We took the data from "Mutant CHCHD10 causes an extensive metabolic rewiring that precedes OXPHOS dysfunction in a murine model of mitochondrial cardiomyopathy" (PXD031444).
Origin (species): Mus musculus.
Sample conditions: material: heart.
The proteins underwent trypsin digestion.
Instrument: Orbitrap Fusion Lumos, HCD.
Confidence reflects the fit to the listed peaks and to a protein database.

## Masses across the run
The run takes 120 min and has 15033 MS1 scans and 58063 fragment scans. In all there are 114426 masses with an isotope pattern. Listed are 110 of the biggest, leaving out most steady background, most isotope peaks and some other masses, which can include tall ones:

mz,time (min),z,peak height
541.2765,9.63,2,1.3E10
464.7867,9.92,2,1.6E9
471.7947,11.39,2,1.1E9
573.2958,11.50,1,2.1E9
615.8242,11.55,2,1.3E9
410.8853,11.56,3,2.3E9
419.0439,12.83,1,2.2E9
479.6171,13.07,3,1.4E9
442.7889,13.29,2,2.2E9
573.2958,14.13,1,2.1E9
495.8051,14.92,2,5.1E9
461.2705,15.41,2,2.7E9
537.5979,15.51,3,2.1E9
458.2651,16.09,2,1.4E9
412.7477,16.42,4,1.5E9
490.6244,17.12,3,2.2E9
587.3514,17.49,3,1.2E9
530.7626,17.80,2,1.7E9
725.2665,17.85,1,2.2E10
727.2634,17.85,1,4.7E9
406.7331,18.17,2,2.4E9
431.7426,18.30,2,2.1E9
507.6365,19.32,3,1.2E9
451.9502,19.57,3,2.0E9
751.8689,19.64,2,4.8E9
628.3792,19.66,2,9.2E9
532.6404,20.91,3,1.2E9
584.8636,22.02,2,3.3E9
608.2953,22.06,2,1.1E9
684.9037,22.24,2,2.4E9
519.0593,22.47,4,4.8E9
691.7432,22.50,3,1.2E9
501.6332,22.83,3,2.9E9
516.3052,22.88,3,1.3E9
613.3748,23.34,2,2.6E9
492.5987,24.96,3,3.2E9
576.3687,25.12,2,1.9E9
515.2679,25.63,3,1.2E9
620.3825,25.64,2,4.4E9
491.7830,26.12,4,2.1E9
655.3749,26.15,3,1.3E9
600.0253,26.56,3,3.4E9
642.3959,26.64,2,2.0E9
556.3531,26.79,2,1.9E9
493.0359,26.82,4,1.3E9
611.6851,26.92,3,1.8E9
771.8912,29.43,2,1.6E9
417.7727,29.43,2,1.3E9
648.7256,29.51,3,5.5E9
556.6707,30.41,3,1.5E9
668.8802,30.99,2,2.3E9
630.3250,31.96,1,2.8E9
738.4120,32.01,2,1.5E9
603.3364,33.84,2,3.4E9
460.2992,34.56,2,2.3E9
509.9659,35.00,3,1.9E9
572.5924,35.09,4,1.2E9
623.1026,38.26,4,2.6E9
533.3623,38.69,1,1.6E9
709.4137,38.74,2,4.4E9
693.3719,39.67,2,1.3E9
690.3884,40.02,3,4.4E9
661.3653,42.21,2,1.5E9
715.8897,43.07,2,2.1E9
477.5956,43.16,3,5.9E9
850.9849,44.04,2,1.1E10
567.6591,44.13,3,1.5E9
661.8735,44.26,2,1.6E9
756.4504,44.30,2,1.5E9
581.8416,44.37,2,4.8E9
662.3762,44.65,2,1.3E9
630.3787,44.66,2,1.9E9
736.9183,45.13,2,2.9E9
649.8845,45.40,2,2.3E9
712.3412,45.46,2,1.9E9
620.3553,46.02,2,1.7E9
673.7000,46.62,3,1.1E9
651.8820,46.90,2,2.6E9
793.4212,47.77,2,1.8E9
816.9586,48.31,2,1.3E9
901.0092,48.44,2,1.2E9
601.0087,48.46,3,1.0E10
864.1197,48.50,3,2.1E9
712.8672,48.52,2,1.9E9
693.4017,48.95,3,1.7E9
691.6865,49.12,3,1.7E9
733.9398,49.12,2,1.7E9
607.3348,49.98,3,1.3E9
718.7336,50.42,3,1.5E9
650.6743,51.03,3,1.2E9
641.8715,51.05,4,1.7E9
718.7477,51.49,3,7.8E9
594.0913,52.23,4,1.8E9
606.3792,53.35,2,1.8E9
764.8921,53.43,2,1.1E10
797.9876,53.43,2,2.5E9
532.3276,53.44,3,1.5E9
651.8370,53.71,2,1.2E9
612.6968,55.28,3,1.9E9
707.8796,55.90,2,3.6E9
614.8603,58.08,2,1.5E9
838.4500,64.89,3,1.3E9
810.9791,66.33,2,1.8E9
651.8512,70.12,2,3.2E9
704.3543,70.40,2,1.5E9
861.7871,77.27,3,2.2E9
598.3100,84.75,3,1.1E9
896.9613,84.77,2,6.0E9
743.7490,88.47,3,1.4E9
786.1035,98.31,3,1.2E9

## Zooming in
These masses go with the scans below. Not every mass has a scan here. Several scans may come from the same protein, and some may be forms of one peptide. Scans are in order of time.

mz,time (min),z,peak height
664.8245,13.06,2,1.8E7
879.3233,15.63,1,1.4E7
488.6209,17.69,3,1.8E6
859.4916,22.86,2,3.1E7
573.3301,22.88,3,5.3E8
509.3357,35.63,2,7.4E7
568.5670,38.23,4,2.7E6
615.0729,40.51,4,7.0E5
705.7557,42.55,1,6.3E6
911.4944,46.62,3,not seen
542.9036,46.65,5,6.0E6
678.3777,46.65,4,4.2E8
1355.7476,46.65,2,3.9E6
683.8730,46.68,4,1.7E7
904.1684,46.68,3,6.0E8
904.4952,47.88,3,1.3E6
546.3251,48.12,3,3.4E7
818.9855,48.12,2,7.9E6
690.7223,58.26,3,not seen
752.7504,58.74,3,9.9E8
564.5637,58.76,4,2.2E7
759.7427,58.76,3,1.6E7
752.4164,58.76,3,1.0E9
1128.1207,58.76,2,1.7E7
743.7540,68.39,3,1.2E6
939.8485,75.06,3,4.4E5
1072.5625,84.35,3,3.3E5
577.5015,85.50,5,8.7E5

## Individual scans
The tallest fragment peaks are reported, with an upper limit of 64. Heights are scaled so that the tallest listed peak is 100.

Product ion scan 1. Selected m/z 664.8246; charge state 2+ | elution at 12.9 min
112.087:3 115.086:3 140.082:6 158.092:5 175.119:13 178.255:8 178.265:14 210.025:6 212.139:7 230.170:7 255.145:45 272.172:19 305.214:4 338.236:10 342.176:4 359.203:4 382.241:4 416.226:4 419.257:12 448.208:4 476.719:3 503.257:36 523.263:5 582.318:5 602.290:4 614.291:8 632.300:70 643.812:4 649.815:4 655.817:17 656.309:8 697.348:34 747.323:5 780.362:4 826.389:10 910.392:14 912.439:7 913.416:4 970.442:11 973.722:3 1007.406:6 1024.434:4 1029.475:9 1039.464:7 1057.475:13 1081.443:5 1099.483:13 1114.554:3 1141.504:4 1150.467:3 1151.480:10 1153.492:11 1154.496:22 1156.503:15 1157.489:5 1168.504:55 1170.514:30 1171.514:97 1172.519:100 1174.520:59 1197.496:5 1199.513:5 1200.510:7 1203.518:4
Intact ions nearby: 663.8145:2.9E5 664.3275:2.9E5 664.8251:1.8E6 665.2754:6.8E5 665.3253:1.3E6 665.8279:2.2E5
Call: [TMTpro]-NYDESGSPR [almost certain, 99%]
Source protein: COP9 signalosome complex subunit 2 (Cops2, P61202)
Annotation: 175.119 [y1], 272.172 [y2], 359.203 [y3], 416.226 [y4], 503.257 [y5], 632.300 [y6], 747.323 [y7], 910.392 [y8], 419.257 [b1], 582.318 [b2], 697.348 [b3], 826.389 [b4], 913.416 [b5], 970.442 [b6], 1057.475 [b7], 158.092 [y1-17], 255.145 [y2-17], 342.176 [y3-17], 614.291 [y6-18], 1039.464 [b7-18], 1029.475 [a7], 655.817 [parent-18^2], 656.309 [parent-17^2], 112.087 [imm. R-17], 305.214 [tag ion]

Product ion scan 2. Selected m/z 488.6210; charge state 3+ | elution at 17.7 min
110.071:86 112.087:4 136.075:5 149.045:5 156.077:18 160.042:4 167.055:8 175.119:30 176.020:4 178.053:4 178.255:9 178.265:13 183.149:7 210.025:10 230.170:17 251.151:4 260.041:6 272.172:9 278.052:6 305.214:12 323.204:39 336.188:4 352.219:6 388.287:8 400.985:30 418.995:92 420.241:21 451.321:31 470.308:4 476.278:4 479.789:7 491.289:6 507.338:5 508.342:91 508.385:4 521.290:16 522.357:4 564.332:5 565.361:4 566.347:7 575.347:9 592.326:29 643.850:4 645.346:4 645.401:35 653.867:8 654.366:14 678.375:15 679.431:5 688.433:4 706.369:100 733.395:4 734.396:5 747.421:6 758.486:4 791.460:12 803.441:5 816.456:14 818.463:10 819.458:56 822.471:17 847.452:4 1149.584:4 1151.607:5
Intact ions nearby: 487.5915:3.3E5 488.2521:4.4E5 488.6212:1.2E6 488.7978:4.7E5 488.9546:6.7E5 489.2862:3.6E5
Call: [TMTpro]-DTANIHGK[TMTpro] [highly likely, 95%]
Source protein: Chemerin-like receptor 1 (Cmklr1, P97468)
Annotation: 451.321 [y1], 508.342 [y2], 645.401 [y3], 323.204 [y3^2], 758.486 [y4], 420.241 [b1], 521.290 [b2], 592.326 [b3], 706.369 [b4], 819.458 [b5], 564.332 [a3], 678.375 [a4], 791.460 [a5], 251.151 [int(IH)], 110.071 [imm. H], 305.214 [tag ion]

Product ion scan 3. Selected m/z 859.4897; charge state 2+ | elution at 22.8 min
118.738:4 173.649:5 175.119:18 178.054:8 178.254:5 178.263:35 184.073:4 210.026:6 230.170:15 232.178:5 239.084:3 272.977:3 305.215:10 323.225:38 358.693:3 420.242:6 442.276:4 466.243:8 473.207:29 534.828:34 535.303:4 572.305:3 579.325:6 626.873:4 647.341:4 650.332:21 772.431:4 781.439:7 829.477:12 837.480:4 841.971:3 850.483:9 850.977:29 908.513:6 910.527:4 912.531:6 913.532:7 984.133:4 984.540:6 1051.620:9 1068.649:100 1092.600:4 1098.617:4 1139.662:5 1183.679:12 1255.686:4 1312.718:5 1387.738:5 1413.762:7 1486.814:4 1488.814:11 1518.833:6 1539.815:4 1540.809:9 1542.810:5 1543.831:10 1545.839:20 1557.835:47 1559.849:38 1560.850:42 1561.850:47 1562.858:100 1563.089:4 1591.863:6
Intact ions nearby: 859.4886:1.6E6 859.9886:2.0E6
Call: [TMTpro]-TEDGK[TMTpro]IYQR [almost certain, 99%]
Source protein: Succinate dehydrogenase [ubiquinone] flavoprotein subunit, mitochondrial (Sdha, Q8K2B3)
Annotation: 175.119 [y1], 466.243 [y3], 579.325 [y4], 1068.649 [y6], 534.828 [y6^2], 1183.679 [y7], 1312.718 [y8], 535.303 [b2], 650.332 [b3], 1139.662 [b5], 626.873 [b6^2], 772.431 [b8^2], 1051.620 [y6-17], 850.483 [parent-18^2], 850.977 [parent-17^2], 305.215 [tag ion]

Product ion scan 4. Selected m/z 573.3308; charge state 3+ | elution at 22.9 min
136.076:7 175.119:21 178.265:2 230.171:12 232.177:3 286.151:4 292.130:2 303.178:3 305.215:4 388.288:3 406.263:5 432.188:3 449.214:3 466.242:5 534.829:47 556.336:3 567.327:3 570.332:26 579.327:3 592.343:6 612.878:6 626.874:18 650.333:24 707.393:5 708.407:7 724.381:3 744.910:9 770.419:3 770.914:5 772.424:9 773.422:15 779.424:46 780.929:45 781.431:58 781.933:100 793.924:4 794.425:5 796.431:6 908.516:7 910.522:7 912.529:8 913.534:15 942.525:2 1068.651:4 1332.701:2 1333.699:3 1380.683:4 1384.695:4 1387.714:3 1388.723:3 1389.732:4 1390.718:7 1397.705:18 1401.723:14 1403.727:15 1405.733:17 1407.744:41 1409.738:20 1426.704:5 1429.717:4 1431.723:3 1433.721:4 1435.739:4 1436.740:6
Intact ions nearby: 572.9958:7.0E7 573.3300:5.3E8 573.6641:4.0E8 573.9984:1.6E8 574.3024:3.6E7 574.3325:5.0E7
Same neutral mass as scan 3, at another charge and at about the same time. Recurring here: scan 3's b3, b6^2, y1, y3, y4, y6 and y6^2.
Call: [TMTpro]-TEDGK[TMTpro]IYQR [almost certain, 99%]
Source protein: Succinate dehydrogenase [ubiquinone] flavoprotein subunit, mitochondrial (Sdha, Q8K2B3)
Annotation: 175.119 [y1], 303.178 [y2], 466.242 [y3], 579.327 [y4], 1068.651 [y6], 534.829 [y6^2], 592.343 [y7^2], 406.263 [b1], 650.333 [b3], 570.332 [b5^2], 626.874 [b6^2], 708.407 [b7^2], 286.151 [y2-17], 449.214 [y3-17], 567.327 [parent-18^3], 136.076 [imm. Y], 305.215 [tag ion]

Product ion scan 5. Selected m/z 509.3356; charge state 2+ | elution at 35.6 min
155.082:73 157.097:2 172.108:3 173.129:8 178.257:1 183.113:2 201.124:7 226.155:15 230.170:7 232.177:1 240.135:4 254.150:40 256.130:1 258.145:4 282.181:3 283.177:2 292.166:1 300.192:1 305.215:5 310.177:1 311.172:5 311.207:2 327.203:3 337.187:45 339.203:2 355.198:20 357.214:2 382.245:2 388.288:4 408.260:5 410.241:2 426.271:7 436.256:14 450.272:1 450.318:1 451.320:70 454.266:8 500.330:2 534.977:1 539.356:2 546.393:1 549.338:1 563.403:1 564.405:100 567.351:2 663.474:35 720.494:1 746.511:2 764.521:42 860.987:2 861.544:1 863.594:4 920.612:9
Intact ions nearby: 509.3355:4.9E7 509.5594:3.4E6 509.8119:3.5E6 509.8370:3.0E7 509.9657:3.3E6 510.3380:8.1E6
Call: PGVTVLK[TMTpro] [almost certain, 99%]
Source protein: Myosin-binding protein C, cardiac-type (Mybpc3, Q3UIK0)
Annotation: 451.320 [y1], 564.405 [y2], 663.474 [y3], 764.521 [y4], 863.594 [y5], 920.612 [y6], 155.082 [b2], 254.150 [b3], 355.198 [b4], 454.266 [b5], 567.351 [b6], 546.393 [y2-18], 746.511 [y4-18], 337.187 [b4-18], 436.256 [b5-18], 549.338 [b6-18], 226.155 [a3], 327.203 [a4], 426.271 [a5], 539.356 [a6], 500.330 [parent-18^2], 157.097 [int(GV)], 173.129 [int(VT-28)], 183.113 [int(VT-18)], 201.124 [int(VT)], 240.135 [int(GVT-18)], 258.145 [int(GVT)], 282.181 [int(VTV-18)], 300.192 [int(VTV)], 357.214 [int(GVTV)], 305.215 [tag ion]

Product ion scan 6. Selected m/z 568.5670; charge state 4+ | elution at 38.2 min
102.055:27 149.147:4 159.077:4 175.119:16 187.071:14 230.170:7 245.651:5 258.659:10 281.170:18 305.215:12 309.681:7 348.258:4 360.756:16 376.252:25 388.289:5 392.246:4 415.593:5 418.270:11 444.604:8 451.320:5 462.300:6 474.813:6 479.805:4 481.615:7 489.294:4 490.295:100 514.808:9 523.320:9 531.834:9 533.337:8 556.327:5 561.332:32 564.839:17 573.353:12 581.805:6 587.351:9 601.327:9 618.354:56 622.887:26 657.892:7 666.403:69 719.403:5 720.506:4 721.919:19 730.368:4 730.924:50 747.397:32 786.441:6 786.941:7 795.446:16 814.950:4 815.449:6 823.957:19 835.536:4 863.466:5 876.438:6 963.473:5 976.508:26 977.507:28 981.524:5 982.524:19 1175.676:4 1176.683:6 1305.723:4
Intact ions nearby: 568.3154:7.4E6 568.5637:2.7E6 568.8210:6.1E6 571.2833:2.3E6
Call: [TMTpro]-ANAGEESVM[Oxidation]NLDK[TMTpro]LR [highly likely, 90%]
Source protein: Succinate dehydrogenase [ubiquinone] flavoprotein subunit, mitochondrial (Sdha, Q8K2B3)
Annotation: 175.119 [y1], 720.506 [y3], 360.756 [y3^2], 835.536 [y4], 418.270 [y4^2], 474.813 [y5^2], 531.834 [y6^2], 376.252 [b1], 490.295 [b2], 561.332 [b3], 618.354 [b4], 747.397 [b5], 876.438 [b6], 963.473 [b7], 523.320 [y6-17^2], 601.327 [b4-17], 730.368 [b5-17], 348.258 [a1], 462.300 [a2], 533.337 [a3], 719.403 [a5], 159.077 [int(GE-28)], 187.071 [int(GE)], 102.055 [imm. E], 305.215 [tag ion]

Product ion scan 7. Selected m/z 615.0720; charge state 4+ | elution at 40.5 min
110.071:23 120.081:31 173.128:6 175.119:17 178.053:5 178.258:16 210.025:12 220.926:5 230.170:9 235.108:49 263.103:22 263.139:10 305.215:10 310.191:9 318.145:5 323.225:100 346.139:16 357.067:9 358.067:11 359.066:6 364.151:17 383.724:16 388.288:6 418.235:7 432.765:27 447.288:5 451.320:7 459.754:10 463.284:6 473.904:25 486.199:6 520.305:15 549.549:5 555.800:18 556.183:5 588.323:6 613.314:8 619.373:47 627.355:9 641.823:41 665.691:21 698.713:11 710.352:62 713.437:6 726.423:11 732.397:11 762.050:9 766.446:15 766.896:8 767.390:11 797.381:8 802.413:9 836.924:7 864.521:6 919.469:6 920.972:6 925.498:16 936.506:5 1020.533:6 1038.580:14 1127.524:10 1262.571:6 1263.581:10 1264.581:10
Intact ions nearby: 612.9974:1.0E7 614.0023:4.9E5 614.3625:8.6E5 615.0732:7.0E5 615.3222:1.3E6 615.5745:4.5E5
Call: [TMTpro]-DFTVSALHGDMDQK[TMTpro]ER [almost certain, 99%]
Source protein: Eukaryotic initiation factor 4A-II (Eif4a2, P10630)
Annotation: 175.119 [y1], 864.521 [y4], 432.765 [y4^2], 555.800 [y6^2], 613.314 [y7^2], 641.823 [y8^2], 710.352 [y9^2], 473.904 [y9^3], 766.896 [y10^2], 802.413 [y11^2], 925.498 [b6], 1038.580 [b7], 588.323 [b8^2], 797.381 [b12^2], 836.924 [y12-18^2], 110.071 [imm. H], 120.081 [imm. F], 305.215 [tag ion]

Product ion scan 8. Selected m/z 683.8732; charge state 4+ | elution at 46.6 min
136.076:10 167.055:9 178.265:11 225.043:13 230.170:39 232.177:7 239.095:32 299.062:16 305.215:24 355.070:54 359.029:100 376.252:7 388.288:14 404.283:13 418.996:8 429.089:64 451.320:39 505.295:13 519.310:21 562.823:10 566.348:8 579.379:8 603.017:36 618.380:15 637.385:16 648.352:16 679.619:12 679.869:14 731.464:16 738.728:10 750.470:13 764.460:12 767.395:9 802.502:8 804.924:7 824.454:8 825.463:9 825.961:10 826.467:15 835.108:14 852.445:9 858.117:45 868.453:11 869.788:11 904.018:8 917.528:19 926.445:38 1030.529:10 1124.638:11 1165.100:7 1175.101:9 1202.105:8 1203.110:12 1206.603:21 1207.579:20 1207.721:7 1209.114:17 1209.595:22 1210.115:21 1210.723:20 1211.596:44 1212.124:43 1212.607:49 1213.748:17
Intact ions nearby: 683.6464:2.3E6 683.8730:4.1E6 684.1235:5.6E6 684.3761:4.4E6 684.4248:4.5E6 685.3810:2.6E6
Call: unassigned

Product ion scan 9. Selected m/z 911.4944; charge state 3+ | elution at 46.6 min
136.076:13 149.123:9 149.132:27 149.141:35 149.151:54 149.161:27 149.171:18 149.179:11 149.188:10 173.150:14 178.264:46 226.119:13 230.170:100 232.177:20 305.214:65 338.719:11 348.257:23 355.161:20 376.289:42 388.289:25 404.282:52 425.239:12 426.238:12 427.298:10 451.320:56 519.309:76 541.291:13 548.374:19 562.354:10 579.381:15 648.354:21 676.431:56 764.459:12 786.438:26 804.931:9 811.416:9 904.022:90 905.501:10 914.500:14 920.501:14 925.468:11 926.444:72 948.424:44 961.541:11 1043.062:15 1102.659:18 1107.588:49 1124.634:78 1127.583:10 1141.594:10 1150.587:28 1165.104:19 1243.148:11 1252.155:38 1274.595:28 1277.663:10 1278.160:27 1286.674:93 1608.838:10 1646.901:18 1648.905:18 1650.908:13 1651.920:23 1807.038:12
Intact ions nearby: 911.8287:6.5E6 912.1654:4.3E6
Call: no confident match

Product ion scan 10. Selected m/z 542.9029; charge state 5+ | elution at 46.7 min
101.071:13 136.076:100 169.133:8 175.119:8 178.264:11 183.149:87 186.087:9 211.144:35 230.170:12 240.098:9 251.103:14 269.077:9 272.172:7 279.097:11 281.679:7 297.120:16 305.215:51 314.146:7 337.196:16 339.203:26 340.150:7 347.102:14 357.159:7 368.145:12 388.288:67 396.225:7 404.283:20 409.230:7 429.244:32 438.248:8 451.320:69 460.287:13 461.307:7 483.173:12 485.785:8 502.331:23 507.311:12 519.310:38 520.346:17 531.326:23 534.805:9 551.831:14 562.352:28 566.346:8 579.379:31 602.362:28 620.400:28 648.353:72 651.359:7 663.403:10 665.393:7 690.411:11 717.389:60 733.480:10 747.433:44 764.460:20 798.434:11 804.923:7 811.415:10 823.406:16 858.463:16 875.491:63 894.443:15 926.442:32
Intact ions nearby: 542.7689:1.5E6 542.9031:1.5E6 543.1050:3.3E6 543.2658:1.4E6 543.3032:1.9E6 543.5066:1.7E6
Call: [TMTpro]-VDEYDYSK[TMTpro]PIQGQQK[TMTpro] [almost certain, 99%]
Source protein: Succinate dehydrogenase [ubiquinone] flavoprotein subunit, mitochondrial (Sdha, Q8K2B3)
Annotation: 451.320 [y1], 579.379 [y2], 764.460 [y4], 551.831 [y7^2], 404.283 [b1], 519.310 [b2], 648.353 [b3], 811.415 [b4], 926.442 [b5], 804.923 [b8^2], 562.352 [y2-17], 281.679 [y2-17^2], 690.411 [y3-17], 747.433 [y4-17], 875.491 [y5-17], 438.248 [y5-17^2], 183.149 [int(PI-28)], 186.087 [int(QG)], 211.144 [int(PI)], 251.103 [int(YS)], 279.097 [int(YD)], 314.146 [int(QGQ)], 339.203 [int(PIQ)], 396.225 [int(PIQG)], 502.331 [int(SK[TMTpro]-18)], 520.346 [int(SK[TMTpro])], 798.434 [int(DYSK[TMTpro])], 101.071 [imm. Q], 136.076 [imm. Y], 305.215 [tag ion]
Probably co-isolated: [TMTpro]-TTLLAGDIEHPR (3+, m/z 542.98): 175.119 [y1], 272.172 [y2], 409.230 [y3], 507.311 [b2], 651.359 [y5], 733.480 [b4], 823.406 [y7], 894.443 [y8]

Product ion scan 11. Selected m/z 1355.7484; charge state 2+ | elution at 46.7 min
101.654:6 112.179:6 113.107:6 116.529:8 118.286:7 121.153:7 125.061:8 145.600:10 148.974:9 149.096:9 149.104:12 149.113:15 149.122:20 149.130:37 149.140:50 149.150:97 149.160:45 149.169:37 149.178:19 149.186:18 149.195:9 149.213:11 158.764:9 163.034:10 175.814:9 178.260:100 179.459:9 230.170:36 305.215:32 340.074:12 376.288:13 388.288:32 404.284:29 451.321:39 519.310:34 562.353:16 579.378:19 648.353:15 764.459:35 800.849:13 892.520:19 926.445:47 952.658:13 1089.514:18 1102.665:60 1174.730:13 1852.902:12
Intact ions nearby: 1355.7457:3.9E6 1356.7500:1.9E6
Same neutral mass as scan 10, in a different charge state and at about the same time. The peaks in common include scan 10's b1, b2, b3, b5, y1, y2 and y4.
Call: [TMTpro]-VDEYDYSK[TMTpro]PIQGQQK[TMTpro] [almost certain, 99%]
Source protein: Succinate dehydrogenase [ubiquinone] flavoprotein subunit, mitochondrial (Sdha, Q8K2B3)
Annotation: 451.321 [y1], 579.378 [y2], 764.459 [y4], 892.520 [y5], 1102.665 [y7], 404.284 [b1], 519.310 [b2], 648.353 [b3], 926.445 [b5], 1089.514 [b6], 562.353 [y2-17], 376.288 [a1], 305.215 [tag ion]

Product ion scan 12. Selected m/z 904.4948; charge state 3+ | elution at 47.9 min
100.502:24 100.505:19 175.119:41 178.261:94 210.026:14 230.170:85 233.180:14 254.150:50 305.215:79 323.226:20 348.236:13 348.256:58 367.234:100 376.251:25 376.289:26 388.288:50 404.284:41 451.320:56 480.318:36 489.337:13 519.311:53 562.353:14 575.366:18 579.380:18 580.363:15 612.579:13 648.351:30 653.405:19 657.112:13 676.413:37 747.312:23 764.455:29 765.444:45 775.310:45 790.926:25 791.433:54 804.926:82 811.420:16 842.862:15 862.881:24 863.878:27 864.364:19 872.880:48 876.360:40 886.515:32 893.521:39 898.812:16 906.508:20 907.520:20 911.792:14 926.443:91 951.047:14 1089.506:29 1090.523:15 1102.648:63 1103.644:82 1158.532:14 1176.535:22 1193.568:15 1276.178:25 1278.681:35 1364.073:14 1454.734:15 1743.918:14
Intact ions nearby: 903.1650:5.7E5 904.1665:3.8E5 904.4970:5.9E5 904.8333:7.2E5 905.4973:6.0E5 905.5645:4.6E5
Compared with scan 11, this peptide measures about 0.98 Da heavier. Shared peaks include scan 11's b1, b2, b3, b5, b6, y1 and y2. Moved by the same mass: that scan's y4 to 765.444, y7 to 1103.644.
Call: [TMTpro]-VDEYDYSK[TMTpro]PIQGQ[Deamidated]QK[TMTpro] [about even, 55%]; [TMTpro]-VDEYDYSK[TMTpro]PIQGQQ[Deamidated]K[TMTpro] [less likely, 35%]; [TMTpro]-VDEYDYSK[TMTpro]PIQ[Deamidated]GQQK[TMTpro] [less likely, 5%]
Too few site-determining ions to place the modification firmly.
Source protein: Succinate dehydrogenase [ubiquinone] flavoprotein subunit, mitochondrial (Sdha, Q8K2B3)
Annotation under the best match: 451.320 [y1], 579.380 [y2], 765.444 [y4], 1103.644 [y7], 893.521 [y10^2], 404.284 [b1], 519.311 [b2], 648.351 [b3], 811.420 [b4], 926.443 [b5], 1089.506 [b6], 1176.535 [b7], 804.926 [b8^2], 562.353 [y2-17], 1158.532 [b7-18], 376.289 [a1], 898.812 [parent-17^3], 305.215 [tag ion]

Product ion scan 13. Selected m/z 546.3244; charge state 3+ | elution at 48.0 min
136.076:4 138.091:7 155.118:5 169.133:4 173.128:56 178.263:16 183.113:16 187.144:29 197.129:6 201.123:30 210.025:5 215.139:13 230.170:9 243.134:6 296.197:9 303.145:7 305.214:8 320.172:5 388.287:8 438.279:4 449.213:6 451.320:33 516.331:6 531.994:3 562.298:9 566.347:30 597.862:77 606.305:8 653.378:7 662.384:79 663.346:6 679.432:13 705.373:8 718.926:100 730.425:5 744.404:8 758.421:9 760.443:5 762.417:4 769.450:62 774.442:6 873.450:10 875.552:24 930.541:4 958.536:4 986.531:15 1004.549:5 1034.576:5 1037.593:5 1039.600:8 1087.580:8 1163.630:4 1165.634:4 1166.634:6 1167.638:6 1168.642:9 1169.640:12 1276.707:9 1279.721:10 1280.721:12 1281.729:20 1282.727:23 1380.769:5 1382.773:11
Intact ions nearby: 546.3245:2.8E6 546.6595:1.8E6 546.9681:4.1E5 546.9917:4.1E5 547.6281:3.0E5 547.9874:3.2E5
Call: VTLEYRPVIDK[TMTpro] [almost certain, 99%]
Source protein: Succinate dehydrogenase [ubiquinone] flavoprotein subunit, mitochondrial (Sdha, Q8K2B3)
Annotation: 451.320 [y1], 566.347 [y2], 679.432 [y3], 875.552 [y5], 438.279 [y5^2], 516.331 [y6^2], 597.862 [y7^2], 662.384 [y8^2], 718.926 [y9^2], 769.450 [y10^2], 201.123 [b2], 762.417 [b6], 958.536 [b8], 653.378 [y8-18^2], 760.443 [y10-18^2], 183.113 [b2-18], 296.197 [b3-18], 744.404 [b6-18], 1168.642 [b10-18], 173.128 [a2], 930.541 [a8], 169.133 [int(PV-28)], 187.144 [int(TL-28)], 197.129 [int(PV)], 215.139 [int(TL)], 243.134 [int(LE)], 320.172 [int(YR)], 449.213 [int(EYR)], 562.298 [int(LEYR)], 136.076 [imm. Y], 305.214 [tag ion], 1169.640 [b10-18 13C]

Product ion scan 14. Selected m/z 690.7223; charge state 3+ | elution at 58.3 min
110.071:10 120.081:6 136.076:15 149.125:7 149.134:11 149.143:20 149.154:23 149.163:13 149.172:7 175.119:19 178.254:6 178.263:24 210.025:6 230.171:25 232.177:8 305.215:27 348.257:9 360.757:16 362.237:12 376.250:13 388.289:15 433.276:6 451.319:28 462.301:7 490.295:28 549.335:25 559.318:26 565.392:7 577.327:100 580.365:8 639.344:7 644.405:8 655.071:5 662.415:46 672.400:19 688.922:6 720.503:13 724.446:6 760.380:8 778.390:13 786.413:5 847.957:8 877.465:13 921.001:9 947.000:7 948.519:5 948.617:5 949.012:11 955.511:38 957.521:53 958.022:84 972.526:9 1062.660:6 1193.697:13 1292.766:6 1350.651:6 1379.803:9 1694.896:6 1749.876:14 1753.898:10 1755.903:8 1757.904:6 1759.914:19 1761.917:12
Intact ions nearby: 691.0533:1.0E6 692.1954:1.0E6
Against scan 6, the neutral mass is about 201.09 Da lighter. Recurring here: scan 6's b1, y1, y3 and y3^2.
Call: [TMTpro]-AGEESVMNLDK[TMTpro]LR [almost certain, 99%]
Source protein: Succinate dehydrogenase [ubiquinone] flavoprotein subunit, mitochondrial (Sdha, Q8K2B3)
Annotation: 175.119 [y1], 720.503 [y3], 360.757 [y3^2], 948.617 [y5], 1062.660 [y6], 1193.697 [y7], 1292.766 [y8], 1379.803 [y9], 1694.896 [y12], 847.957 [y12^2], 376.250 [b1], 433.276 [b2], 778.390 [b5], 877.465 [b6], 1350.651 [b10], 948.519 [b12^2], 760.380 [b5-18], 348.257 [a1], 305.215 [tag ion]

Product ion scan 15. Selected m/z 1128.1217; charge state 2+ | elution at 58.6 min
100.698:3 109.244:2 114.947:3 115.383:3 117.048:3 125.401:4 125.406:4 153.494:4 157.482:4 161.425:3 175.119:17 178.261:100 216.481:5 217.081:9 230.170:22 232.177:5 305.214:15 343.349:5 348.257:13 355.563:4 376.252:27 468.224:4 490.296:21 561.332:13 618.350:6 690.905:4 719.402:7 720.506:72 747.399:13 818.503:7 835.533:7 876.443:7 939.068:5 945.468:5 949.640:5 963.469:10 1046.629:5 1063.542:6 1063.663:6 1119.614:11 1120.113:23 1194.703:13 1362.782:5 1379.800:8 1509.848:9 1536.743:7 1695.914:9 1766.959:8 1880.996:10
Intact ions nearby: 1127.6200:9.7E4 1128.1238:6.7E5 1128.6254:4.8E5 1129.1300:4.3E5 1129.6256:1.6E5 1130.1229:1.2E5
Relative to scan 6, the neutral mass is about 16.01 Da lighter. Recurring here: that scan's b3, b4, b5, b6, b7, y1, y3 and y4.
Call: [TMTpro]-ANAGEESVMNLDK[TMTpro]LR [almost certain, 99%]
Source protein: Succinate dehydrogenase [ubiquinone] flavoprotein subunit, mitochondrial (Sdha, Q8K2B3)
Annotation: 175.119 [y1], 720.506 [y3], 835.533 [y4], 1379.800 [y9], 376.252 [b1], 490.296 [b2], 561.332 [b3], 618.350 [b4], 747.399 [b5], 876.443 [b6], 963.469 [b7], 818.503 [y4-17], 1362.782 [y9-17], 945.468 [b7-18], 348.257 [a1], 719.402 [a5], 1119.614 [parent-17^2], 217.081 [int(ES)], 305.214 [tag ion], 1120.113 [parent-17^2 13C]

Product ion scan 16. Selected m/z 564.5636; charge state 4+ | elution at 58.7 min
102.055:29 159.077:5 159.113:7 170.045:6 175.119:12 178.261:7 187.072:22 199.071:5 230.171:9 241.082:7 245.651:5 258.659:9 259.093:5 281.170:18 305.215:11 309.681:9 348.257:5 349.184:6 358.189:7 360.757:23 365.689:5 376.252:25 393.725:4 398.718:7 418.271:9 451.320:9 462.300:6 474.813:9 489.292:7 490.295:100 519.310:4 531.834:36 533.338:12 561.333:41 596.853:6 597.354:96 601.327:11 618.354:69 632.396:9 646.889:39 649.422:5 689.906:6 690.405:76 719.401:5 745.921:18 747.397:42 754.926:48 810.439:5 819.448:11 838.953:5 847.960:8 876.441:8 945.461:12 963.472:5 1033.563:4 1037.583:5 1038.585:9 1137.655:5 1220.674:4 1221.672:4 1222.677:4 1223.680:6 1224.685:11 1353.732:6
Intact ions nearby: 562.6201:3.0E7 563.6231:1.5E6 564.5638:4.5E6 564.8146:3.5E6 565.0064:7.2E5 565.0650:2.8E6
The same neutral mass as scan 15, at another charge and at about the same time. Recurring here: that scan's b1, b2, b3, b4, b5, b6, b7 and y1.
Call: [TMTpro]-ANAGEESVMNLDK[TMTpro]LR [almost certain, 99%]
Source protein: Succinate dehydrogenase [ubiquinone] flavoprotein subunit, mitochondrial (Sdha, Q8K2B3)
Annotation: 175.119 [y1], 360.757 [y3^2], 418.271 [y4^2], 474.813 [y5^2], 531.834 [y6^2], 597.354 [y7^2], 646.889 [y8^2], 690.405 [y9^2], 754.926 [y10^2], 819.448 [y11^2], 847.960 [y12^2], 376.252 [b1], 490.295 [b2], 561.333 [b3], 618.354 [b4], 747.397 [b5], 876.441 [b6], 963.472 [b7], 745.921 [y10-18^2], 810.439 [y11-18^2], 838.953 [y12-18^2], 601.327 [b4-17], 945.461 [b7-18], 348.257 [a1], 462.300 [a2], 533.338 [a3], 719.401 [a5], 159.077 [int(GE-28)], 187.072 [int(GE)], 241.082 [int(EE-18)], 259.093 [int(EE)], 102.055 [imm. E], 305.215 [tag ion]

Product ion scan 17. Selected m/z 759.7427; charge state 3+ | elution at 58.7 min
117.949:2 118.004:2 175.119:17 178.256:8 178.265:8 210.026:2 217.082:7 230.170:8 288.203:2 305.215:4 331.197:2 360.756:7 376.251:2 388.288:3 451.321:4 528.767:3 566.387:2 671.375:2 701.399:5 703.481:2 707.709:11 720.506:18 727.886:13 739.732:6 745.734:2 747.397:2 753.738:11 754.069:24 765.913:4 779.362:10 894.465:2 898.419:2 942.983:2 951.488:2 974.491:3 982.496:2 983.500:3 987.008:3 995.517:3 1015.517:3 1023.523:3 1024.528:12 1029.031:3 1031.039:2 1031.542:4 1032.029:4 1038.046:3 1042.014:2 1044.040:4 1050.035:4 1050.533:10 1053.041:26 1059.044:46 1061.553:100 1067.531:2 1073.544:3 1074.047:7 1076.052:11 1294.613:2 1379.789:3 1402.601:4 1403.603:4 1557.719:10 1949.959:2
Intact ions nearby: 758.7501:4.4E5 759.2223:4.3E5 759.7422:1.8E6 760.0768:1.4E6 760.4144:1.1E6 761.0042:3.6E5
Relative to scan 15, the neutral mass is about 21.98 Da heavier. Shared peaks include that scan's b1, b5, y1, y3 and y9. Shifted by that mass: scan 15's b6 to 898.419.
Call: [TMTpro]-ANAGEESVMNLDK[TMTpro]LR with a sodium ion in place of a proton (+21.982 Da) (unlocalised) [highly likely, 90%]
Source protein: Succinate dehydrogenase [ubiquinone] flavoprotein subunit, mitochondrial (Sdha, Q8K2B3)
Annotation: 175.119 [y1], 288.203 [y2], 720.506 [y3], 360.756 [y3^2], 1379.789 [y9], 765.913 [y10^2], 894.465 [y13^2], 951.488 [y14^2], 376.251 [b1], 747.397 [b5], 898.419 [b6], 1557.719 [b12], 995.517 [b13^2], 703.481 [y3-17], 942.983 [y14-17^2], 987.008 [b13-17^2], 753.738 [parent-18^3], 754.069 [parent-17^3], 305.215 [tag ion]

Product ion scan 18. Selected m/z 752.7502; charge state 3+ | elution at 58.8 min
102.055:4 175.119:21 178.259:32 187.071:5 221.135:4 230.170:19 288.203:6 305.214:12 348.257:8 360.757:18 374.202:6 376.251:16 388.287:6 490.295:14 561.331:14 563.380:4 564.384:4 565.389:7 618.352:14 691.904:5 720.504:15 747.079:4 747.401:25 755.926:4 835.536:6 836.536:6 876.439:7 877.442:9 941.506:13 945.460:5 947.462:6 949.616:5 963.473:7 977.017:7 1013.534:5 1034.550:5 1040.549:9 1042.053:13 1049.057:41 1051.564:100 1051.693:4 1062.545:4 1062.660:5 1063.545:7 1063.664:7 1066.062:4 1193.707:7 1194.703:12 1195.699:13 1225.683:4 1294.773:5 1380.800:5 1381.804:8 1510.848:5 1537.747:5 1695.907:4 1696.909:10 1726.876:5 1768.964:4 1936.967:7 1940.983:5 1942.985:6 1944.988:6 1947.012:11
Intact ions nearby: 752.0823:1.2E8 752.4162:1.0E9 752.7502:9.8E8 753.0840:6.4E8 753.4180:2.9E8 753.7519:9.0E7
Call: [TMTpro]-ANAGEESVMNLDK[TMTpro]LR as its M+1 isotope [highly likely, 90%]
Source protein: Succinate dehydrogenase [ubiquinone] flavoprotein subunit, mitochondrial (Sdha, Q8K2B3)
Annotation: 175.119 [y1], 288.203 [y2], 720.504 [y3], 360.757 [y3^2], 835.536 [y4], 1062.660 [y6], 1193.707 [y7], 376.251 [b1], 490.295 [b2], 561.331 [b3], 618.352 [b4], 747.401 [b5], 876.439 [b6], 963.473 [b7], 1062.545 [b8], 945.460 [b7-18], 348.257 [a1], 1034.550 [a8], 102.055 [imm. E], 305.214 [tag ion], 836.536 [y4 13C], 877.442 [b6 13C], 1063.545 [b8 13C], 1063.664 [y6 13C], 1194.703 [y7 13C], 1195.699 [y7 13C2]

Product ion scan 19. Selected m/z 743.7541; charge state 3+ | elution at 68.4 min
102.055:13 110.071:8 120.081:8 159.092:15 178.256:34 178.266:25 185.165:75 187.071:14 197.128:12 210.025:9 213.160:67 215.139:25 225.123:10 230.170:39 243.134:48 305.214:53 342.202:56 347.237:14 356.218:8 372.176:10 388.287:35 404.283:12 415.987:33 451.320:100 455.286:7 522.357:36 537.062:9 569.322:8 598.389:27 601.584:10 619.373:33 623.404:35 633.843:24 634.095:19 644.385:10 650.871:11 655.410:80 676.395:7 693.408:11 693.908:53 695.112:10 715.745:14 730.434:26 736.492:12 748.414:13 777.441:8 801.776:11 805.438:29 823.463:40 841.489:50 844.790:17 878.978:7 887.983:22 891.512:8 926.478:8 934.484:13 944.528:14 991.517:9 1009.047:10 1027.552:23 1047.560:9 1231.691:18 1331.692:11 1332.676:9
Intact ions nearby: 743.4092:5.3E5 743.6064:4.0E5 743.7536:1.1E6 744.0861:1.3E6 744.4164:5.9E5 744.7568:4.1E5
Call: VLELEGEK[TMTpro]GEWGFK[TMTpro] [almost certain, 99%]
Source protein: COP9 signalosome complex subunit 2 (Cops2, P61202)
Annotation: 451.320 [y1], 598.389 [y2], 655.410 [y3], 841.489 [y4], 1027.552 [y6], 730.434 [y7^2], 823.463 [y9^2], 887.983 [y10^2], 944.528 [y11^2], 1009.047 [y12^2], 213.160 [b2], 342.202 [b3], 455.286 [b4], 878.978 [y10-18^2], 185.165 [a2], 187.071 [int(EG)], 215.139 [int(LE-28)], 225.123 [int(LE-18)], 243.134 [int(LE)], 356.218 [int(LEL)], 372.176 [int(ELE)], 619.373 [int(GEK[TMTpro])], 676.395 [int(GEK[TMTpro]G)], 748.414 [int(EGEK[TMTpro])], 102.055 [imm. E], 120.081 [imm. F], 159.092 [imm. W], 305.214 [tag ion]

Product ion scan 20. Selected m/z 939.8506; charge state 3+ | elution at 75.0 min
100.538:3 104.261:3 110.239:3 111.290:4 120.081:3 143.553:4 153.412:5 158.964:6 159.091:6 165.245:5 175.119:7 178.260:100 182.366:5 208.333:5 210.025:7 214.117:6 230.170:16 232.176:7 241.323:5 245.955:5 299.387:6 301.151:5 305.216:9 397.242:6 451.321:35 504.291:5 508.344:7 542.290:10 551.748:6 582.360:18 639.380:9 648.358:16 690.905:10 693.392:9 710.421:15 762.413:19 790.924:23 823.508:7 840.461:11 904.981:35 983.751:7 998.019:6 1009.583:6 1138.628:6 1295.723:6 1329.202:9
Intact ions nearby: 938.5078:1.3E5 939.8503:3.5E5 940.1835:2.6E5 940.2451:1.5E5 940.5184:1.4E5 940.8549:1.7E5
Call: [TMTpro]-K[TMTpro]EGEENIDGVEWLQMK[TMTpro] [almost certain, 99%]
Source protein: General transcription factor 3C polypeptide 6 (Gtf3c6, Q9D8P7)
Annotation: 451.321 [y1], 582.360 [y2], 710.421 [y3], 823.508 [y4], 1009.583 [y5], 1138.628 [y6], 1295.723 [b6], 648.358 [b6^2], 762.413 [b8^2], 790.924 [b9^2], 840.461 [b10^2], 904.981 [b11^2], 998.019 [b12^2], 693.392 [y3-17], 159.091 [imm. W], 305.216 [tag ion]

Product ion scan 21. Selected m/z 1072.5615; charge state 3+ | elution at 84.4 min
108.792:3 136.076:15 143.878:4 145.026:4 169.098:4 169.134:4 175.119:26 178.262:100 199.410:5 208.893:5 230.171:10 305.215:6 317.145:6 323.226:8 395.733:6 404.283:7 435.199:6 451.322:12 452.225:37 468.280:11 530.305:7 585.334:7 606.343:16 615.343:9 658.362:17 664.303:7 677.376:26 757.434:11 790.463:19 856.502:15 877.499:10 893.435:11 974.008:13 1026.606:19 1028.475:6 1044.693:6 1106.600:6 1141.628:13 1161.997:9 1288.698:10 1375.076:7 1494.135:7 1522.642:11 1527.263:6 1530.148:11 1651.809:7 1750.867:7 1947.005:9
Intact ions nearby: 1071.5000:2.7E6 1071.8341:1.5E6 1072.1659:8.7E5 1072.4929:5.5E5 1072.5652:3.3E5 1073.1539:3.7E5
Call: [TMTpro]-VSDAISTQYPVVD[Dehydrated]HEFDAVVVGAGGAGLR [about even, 55%]; [TMTpro]-VSDAISTQYPVVDHE[Dehydrated]FDAVVVGAGGAGLR [less likely, 30%]
Too few site-determining ions to place the modification firmly.
Source protein: Succinate dehydrogenase [ubiquinone] flavoprotein subunit, mitochondrial (Sdha, Q8K2B3)
Annotation under the best match: 175.119 [y1], 530.305 [y6], 658.362 [y8], 757.434 [y9], 856.502 [y10], 1026.606 [y12], 1141.628 [y13], 1288.698 [y14], 1651.809 [y17], 1750.867 [y18], 1947.005 [y20], 974.008 [y20^2], 404.283 [b1], 606.343 [b3], 677.376 [b4], 790.463 [b5], 877.499 [b6], 1106.600 [b8], 317.145 [int(STQ)], 136.076 [imm. Y], 305.215 [tag ion]

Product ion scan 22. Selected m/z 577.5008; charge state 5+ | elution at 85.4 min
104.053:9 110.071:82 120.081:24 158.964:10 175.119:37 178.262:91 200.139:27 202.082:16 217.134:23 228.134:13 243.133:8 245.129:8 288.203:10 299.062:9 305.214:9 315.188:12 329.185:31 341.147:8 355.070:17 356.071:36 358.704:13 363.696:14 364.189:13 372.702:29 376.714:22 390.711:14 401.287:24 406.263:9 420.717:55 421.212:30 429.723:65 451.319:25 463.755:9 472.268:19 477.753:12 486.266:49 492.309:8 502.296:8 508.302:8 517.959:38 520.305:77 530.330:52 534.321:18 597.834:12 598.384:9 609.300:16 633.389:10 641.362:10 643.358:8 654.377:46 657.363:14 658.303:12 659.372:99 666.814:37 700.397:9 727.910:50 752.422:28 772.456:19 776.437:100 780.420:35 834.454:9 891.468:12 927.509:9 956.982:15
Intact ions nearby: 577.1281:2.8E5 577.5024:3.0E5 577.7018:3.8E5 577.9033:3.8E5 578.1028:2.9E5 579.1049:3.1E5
Call: [TMTpro]-TNHSNIMDDPFIREHIEELLR [almost certain, 99%]
Source protein: COP9 signalosome complex subunit 2 (Cops2, P61202)
Annotation: 175.119 [y1], 288.203 [y2], 401.287 [y3], 530.330 [y4], 659.372 [y5], 772.456 [y6], 597.834 [y9^2], 654.377 [y10^2], 727.910 [y11^2], 776.437 [y12^2], 517.959 [y12^3], 891.468 [y14^2], 956.982 [y15^2], 406.263 [b1], 520.305 [b2], 657.363 [b3], 329.185 [b3^2], 372.702 [b4^2], 429.723 [b5^2], 486.266 [b6^2], 609.300 [b8^2], 666.814 [b9^2], 641.362 [y5-18], 502.296 [b2-18], 363.696 [b4-18^2], 364.189 [b4-17^2], 420.717 [b5-18^2], 421.212 [b5-17^2], 477.753 [b6-17^2], 658.303 [b9-17^2], 492.309 [a2], 200.139 [int(NI-28)], 202.082 [int(SN)], 217.134 [int(PF-28)], 228.134 [int(NI)], 243.133 [int(IE)], 245.129 [int(PF)], 643.358 [int(PFIRE)], 780.420 [int(PFIREH)], 104.053 [imm. M], 110.071 [imm. H], 120.081 [imm. F], 305.214 [tag ion]

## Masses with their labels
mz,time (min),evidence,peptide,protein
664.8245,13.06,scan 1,[TMTpro]-NYDESGSPR,Cops2
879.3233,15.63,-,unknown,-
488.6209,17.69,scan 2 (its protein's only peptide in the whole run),[TMTpro]-DTANIHGK[TMTpro],Cmklr1 (rests on one peptide)
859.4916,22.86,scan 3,[TMTpro]-TEDGK[TMTpro]IYQR,Sdha
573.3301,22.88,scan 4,[TMTpro]-TEDGK[TMTpro]IYQR,Sdha
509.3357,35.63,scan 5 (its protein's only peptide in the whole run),PGVTVLK[TMTpro],Mybpc3 (rests on one peptide)
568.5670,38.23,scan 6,[TMTpro]-ANAGEESVM[Oxidation]NLDK[TMTpro]LR,Sdha
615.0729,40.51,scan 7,[TMTpro]-DFTVSALHGDMDQK[TMTpro]ER,Eif4a2
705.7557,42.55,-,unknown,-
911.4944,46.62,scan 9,unknown,-
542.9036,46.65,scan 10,[TMTpro]-VDEYDYSK[TMTpro]PIQGQQK[TMTpro],Sdha
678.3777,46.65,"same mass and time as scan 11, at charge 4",[TMTpro]-VDEYDYSK[TMTpro]PIQGQQK[TMTpro],Sdha
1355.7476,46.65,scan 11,[TMTpro]-VDEYDYSK[TMTpro]PIQGQQK[TMTpro],Sdha
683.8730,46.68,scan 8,unknown,-
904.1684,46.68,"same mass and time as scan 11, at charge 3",[TMTpro]-VDEYDYSK[TMTpro]PIQGQQK[TMTpro],Sdha
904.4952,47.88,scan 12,[TMTpro]-VDEYDYSK[TMTpro]PIQGQ[Deamidated]QK[TMTpro] (site uncertain),Sdha
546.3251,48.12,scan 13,VTLEYRPVIDK[TMTpro],Sdha
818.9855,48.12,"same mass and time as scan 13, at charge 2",VTLEYRPVIDK[TMTpro],Sdha
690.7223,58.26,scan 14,[TMTpro]-AGEESVMNLDK[TMTpro]LR,Sdha
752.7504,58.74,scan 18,[TMTpro]-ANAGEESVMNLDK[TMTpro]LR as its M+1 isotope,Sdha
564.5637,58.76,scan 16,[TMTpro]-ANAGEESVMNLDK[TMTpro]LR,Sdha
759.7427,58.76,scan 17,"[TMTpro]-ANAGEESVMNLDK[TMTpro]LR and a sodium ion in place of a proton (+21.982 Da), position not fixed by the fragments",Sdha
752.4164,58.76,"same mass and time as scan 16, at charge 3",[TMTpro]-ANAGEESVMNLDK[TMTpro]LR,Sdha
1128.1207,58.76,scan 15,[TMTpro]-ANAGEESVMNLDK[TMTpro]LR,Sdha
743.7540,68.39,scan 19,VLELEGEK[TMTpro]GEWGFK[TMTpro],Cops2
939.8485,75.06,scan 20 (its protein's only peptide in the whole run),[TMTpro]-K[TMTpro]EGEENIDGVEWLQMK[TMTpro],Gtf3c6 (rests on one peptide)
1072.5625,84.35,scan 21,[TMTpro]-VSDAISTQYPVVD[Dehydrated]HEFDAVVVGAGGAGLR (site uncertain),Sdha
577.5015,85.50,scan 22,[TMTpro]-TNHSNIMDDPFIREHIEELLR,Cops2

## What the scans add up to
- Scans 1, 19 and 22: 3 peptides of COP9 signalosome complex subunit 2 (Cops2, P61202). These scans cover residues 57-70, 264-272 and 332-352 of its 443 residues.
- Scans 3, 4, 6, 10, 11, 12, 13, 14, 15, 16, 17, 18 and 21: 6 peptides of Succinate dehydrogenase [ubiquinone] flavoprotein subunit, mitochondrial (Sdha, Q8K2B3). These scans cover residues 47-75, 163-171, 486-500, 601-615 and 637-647 of its 664 residues.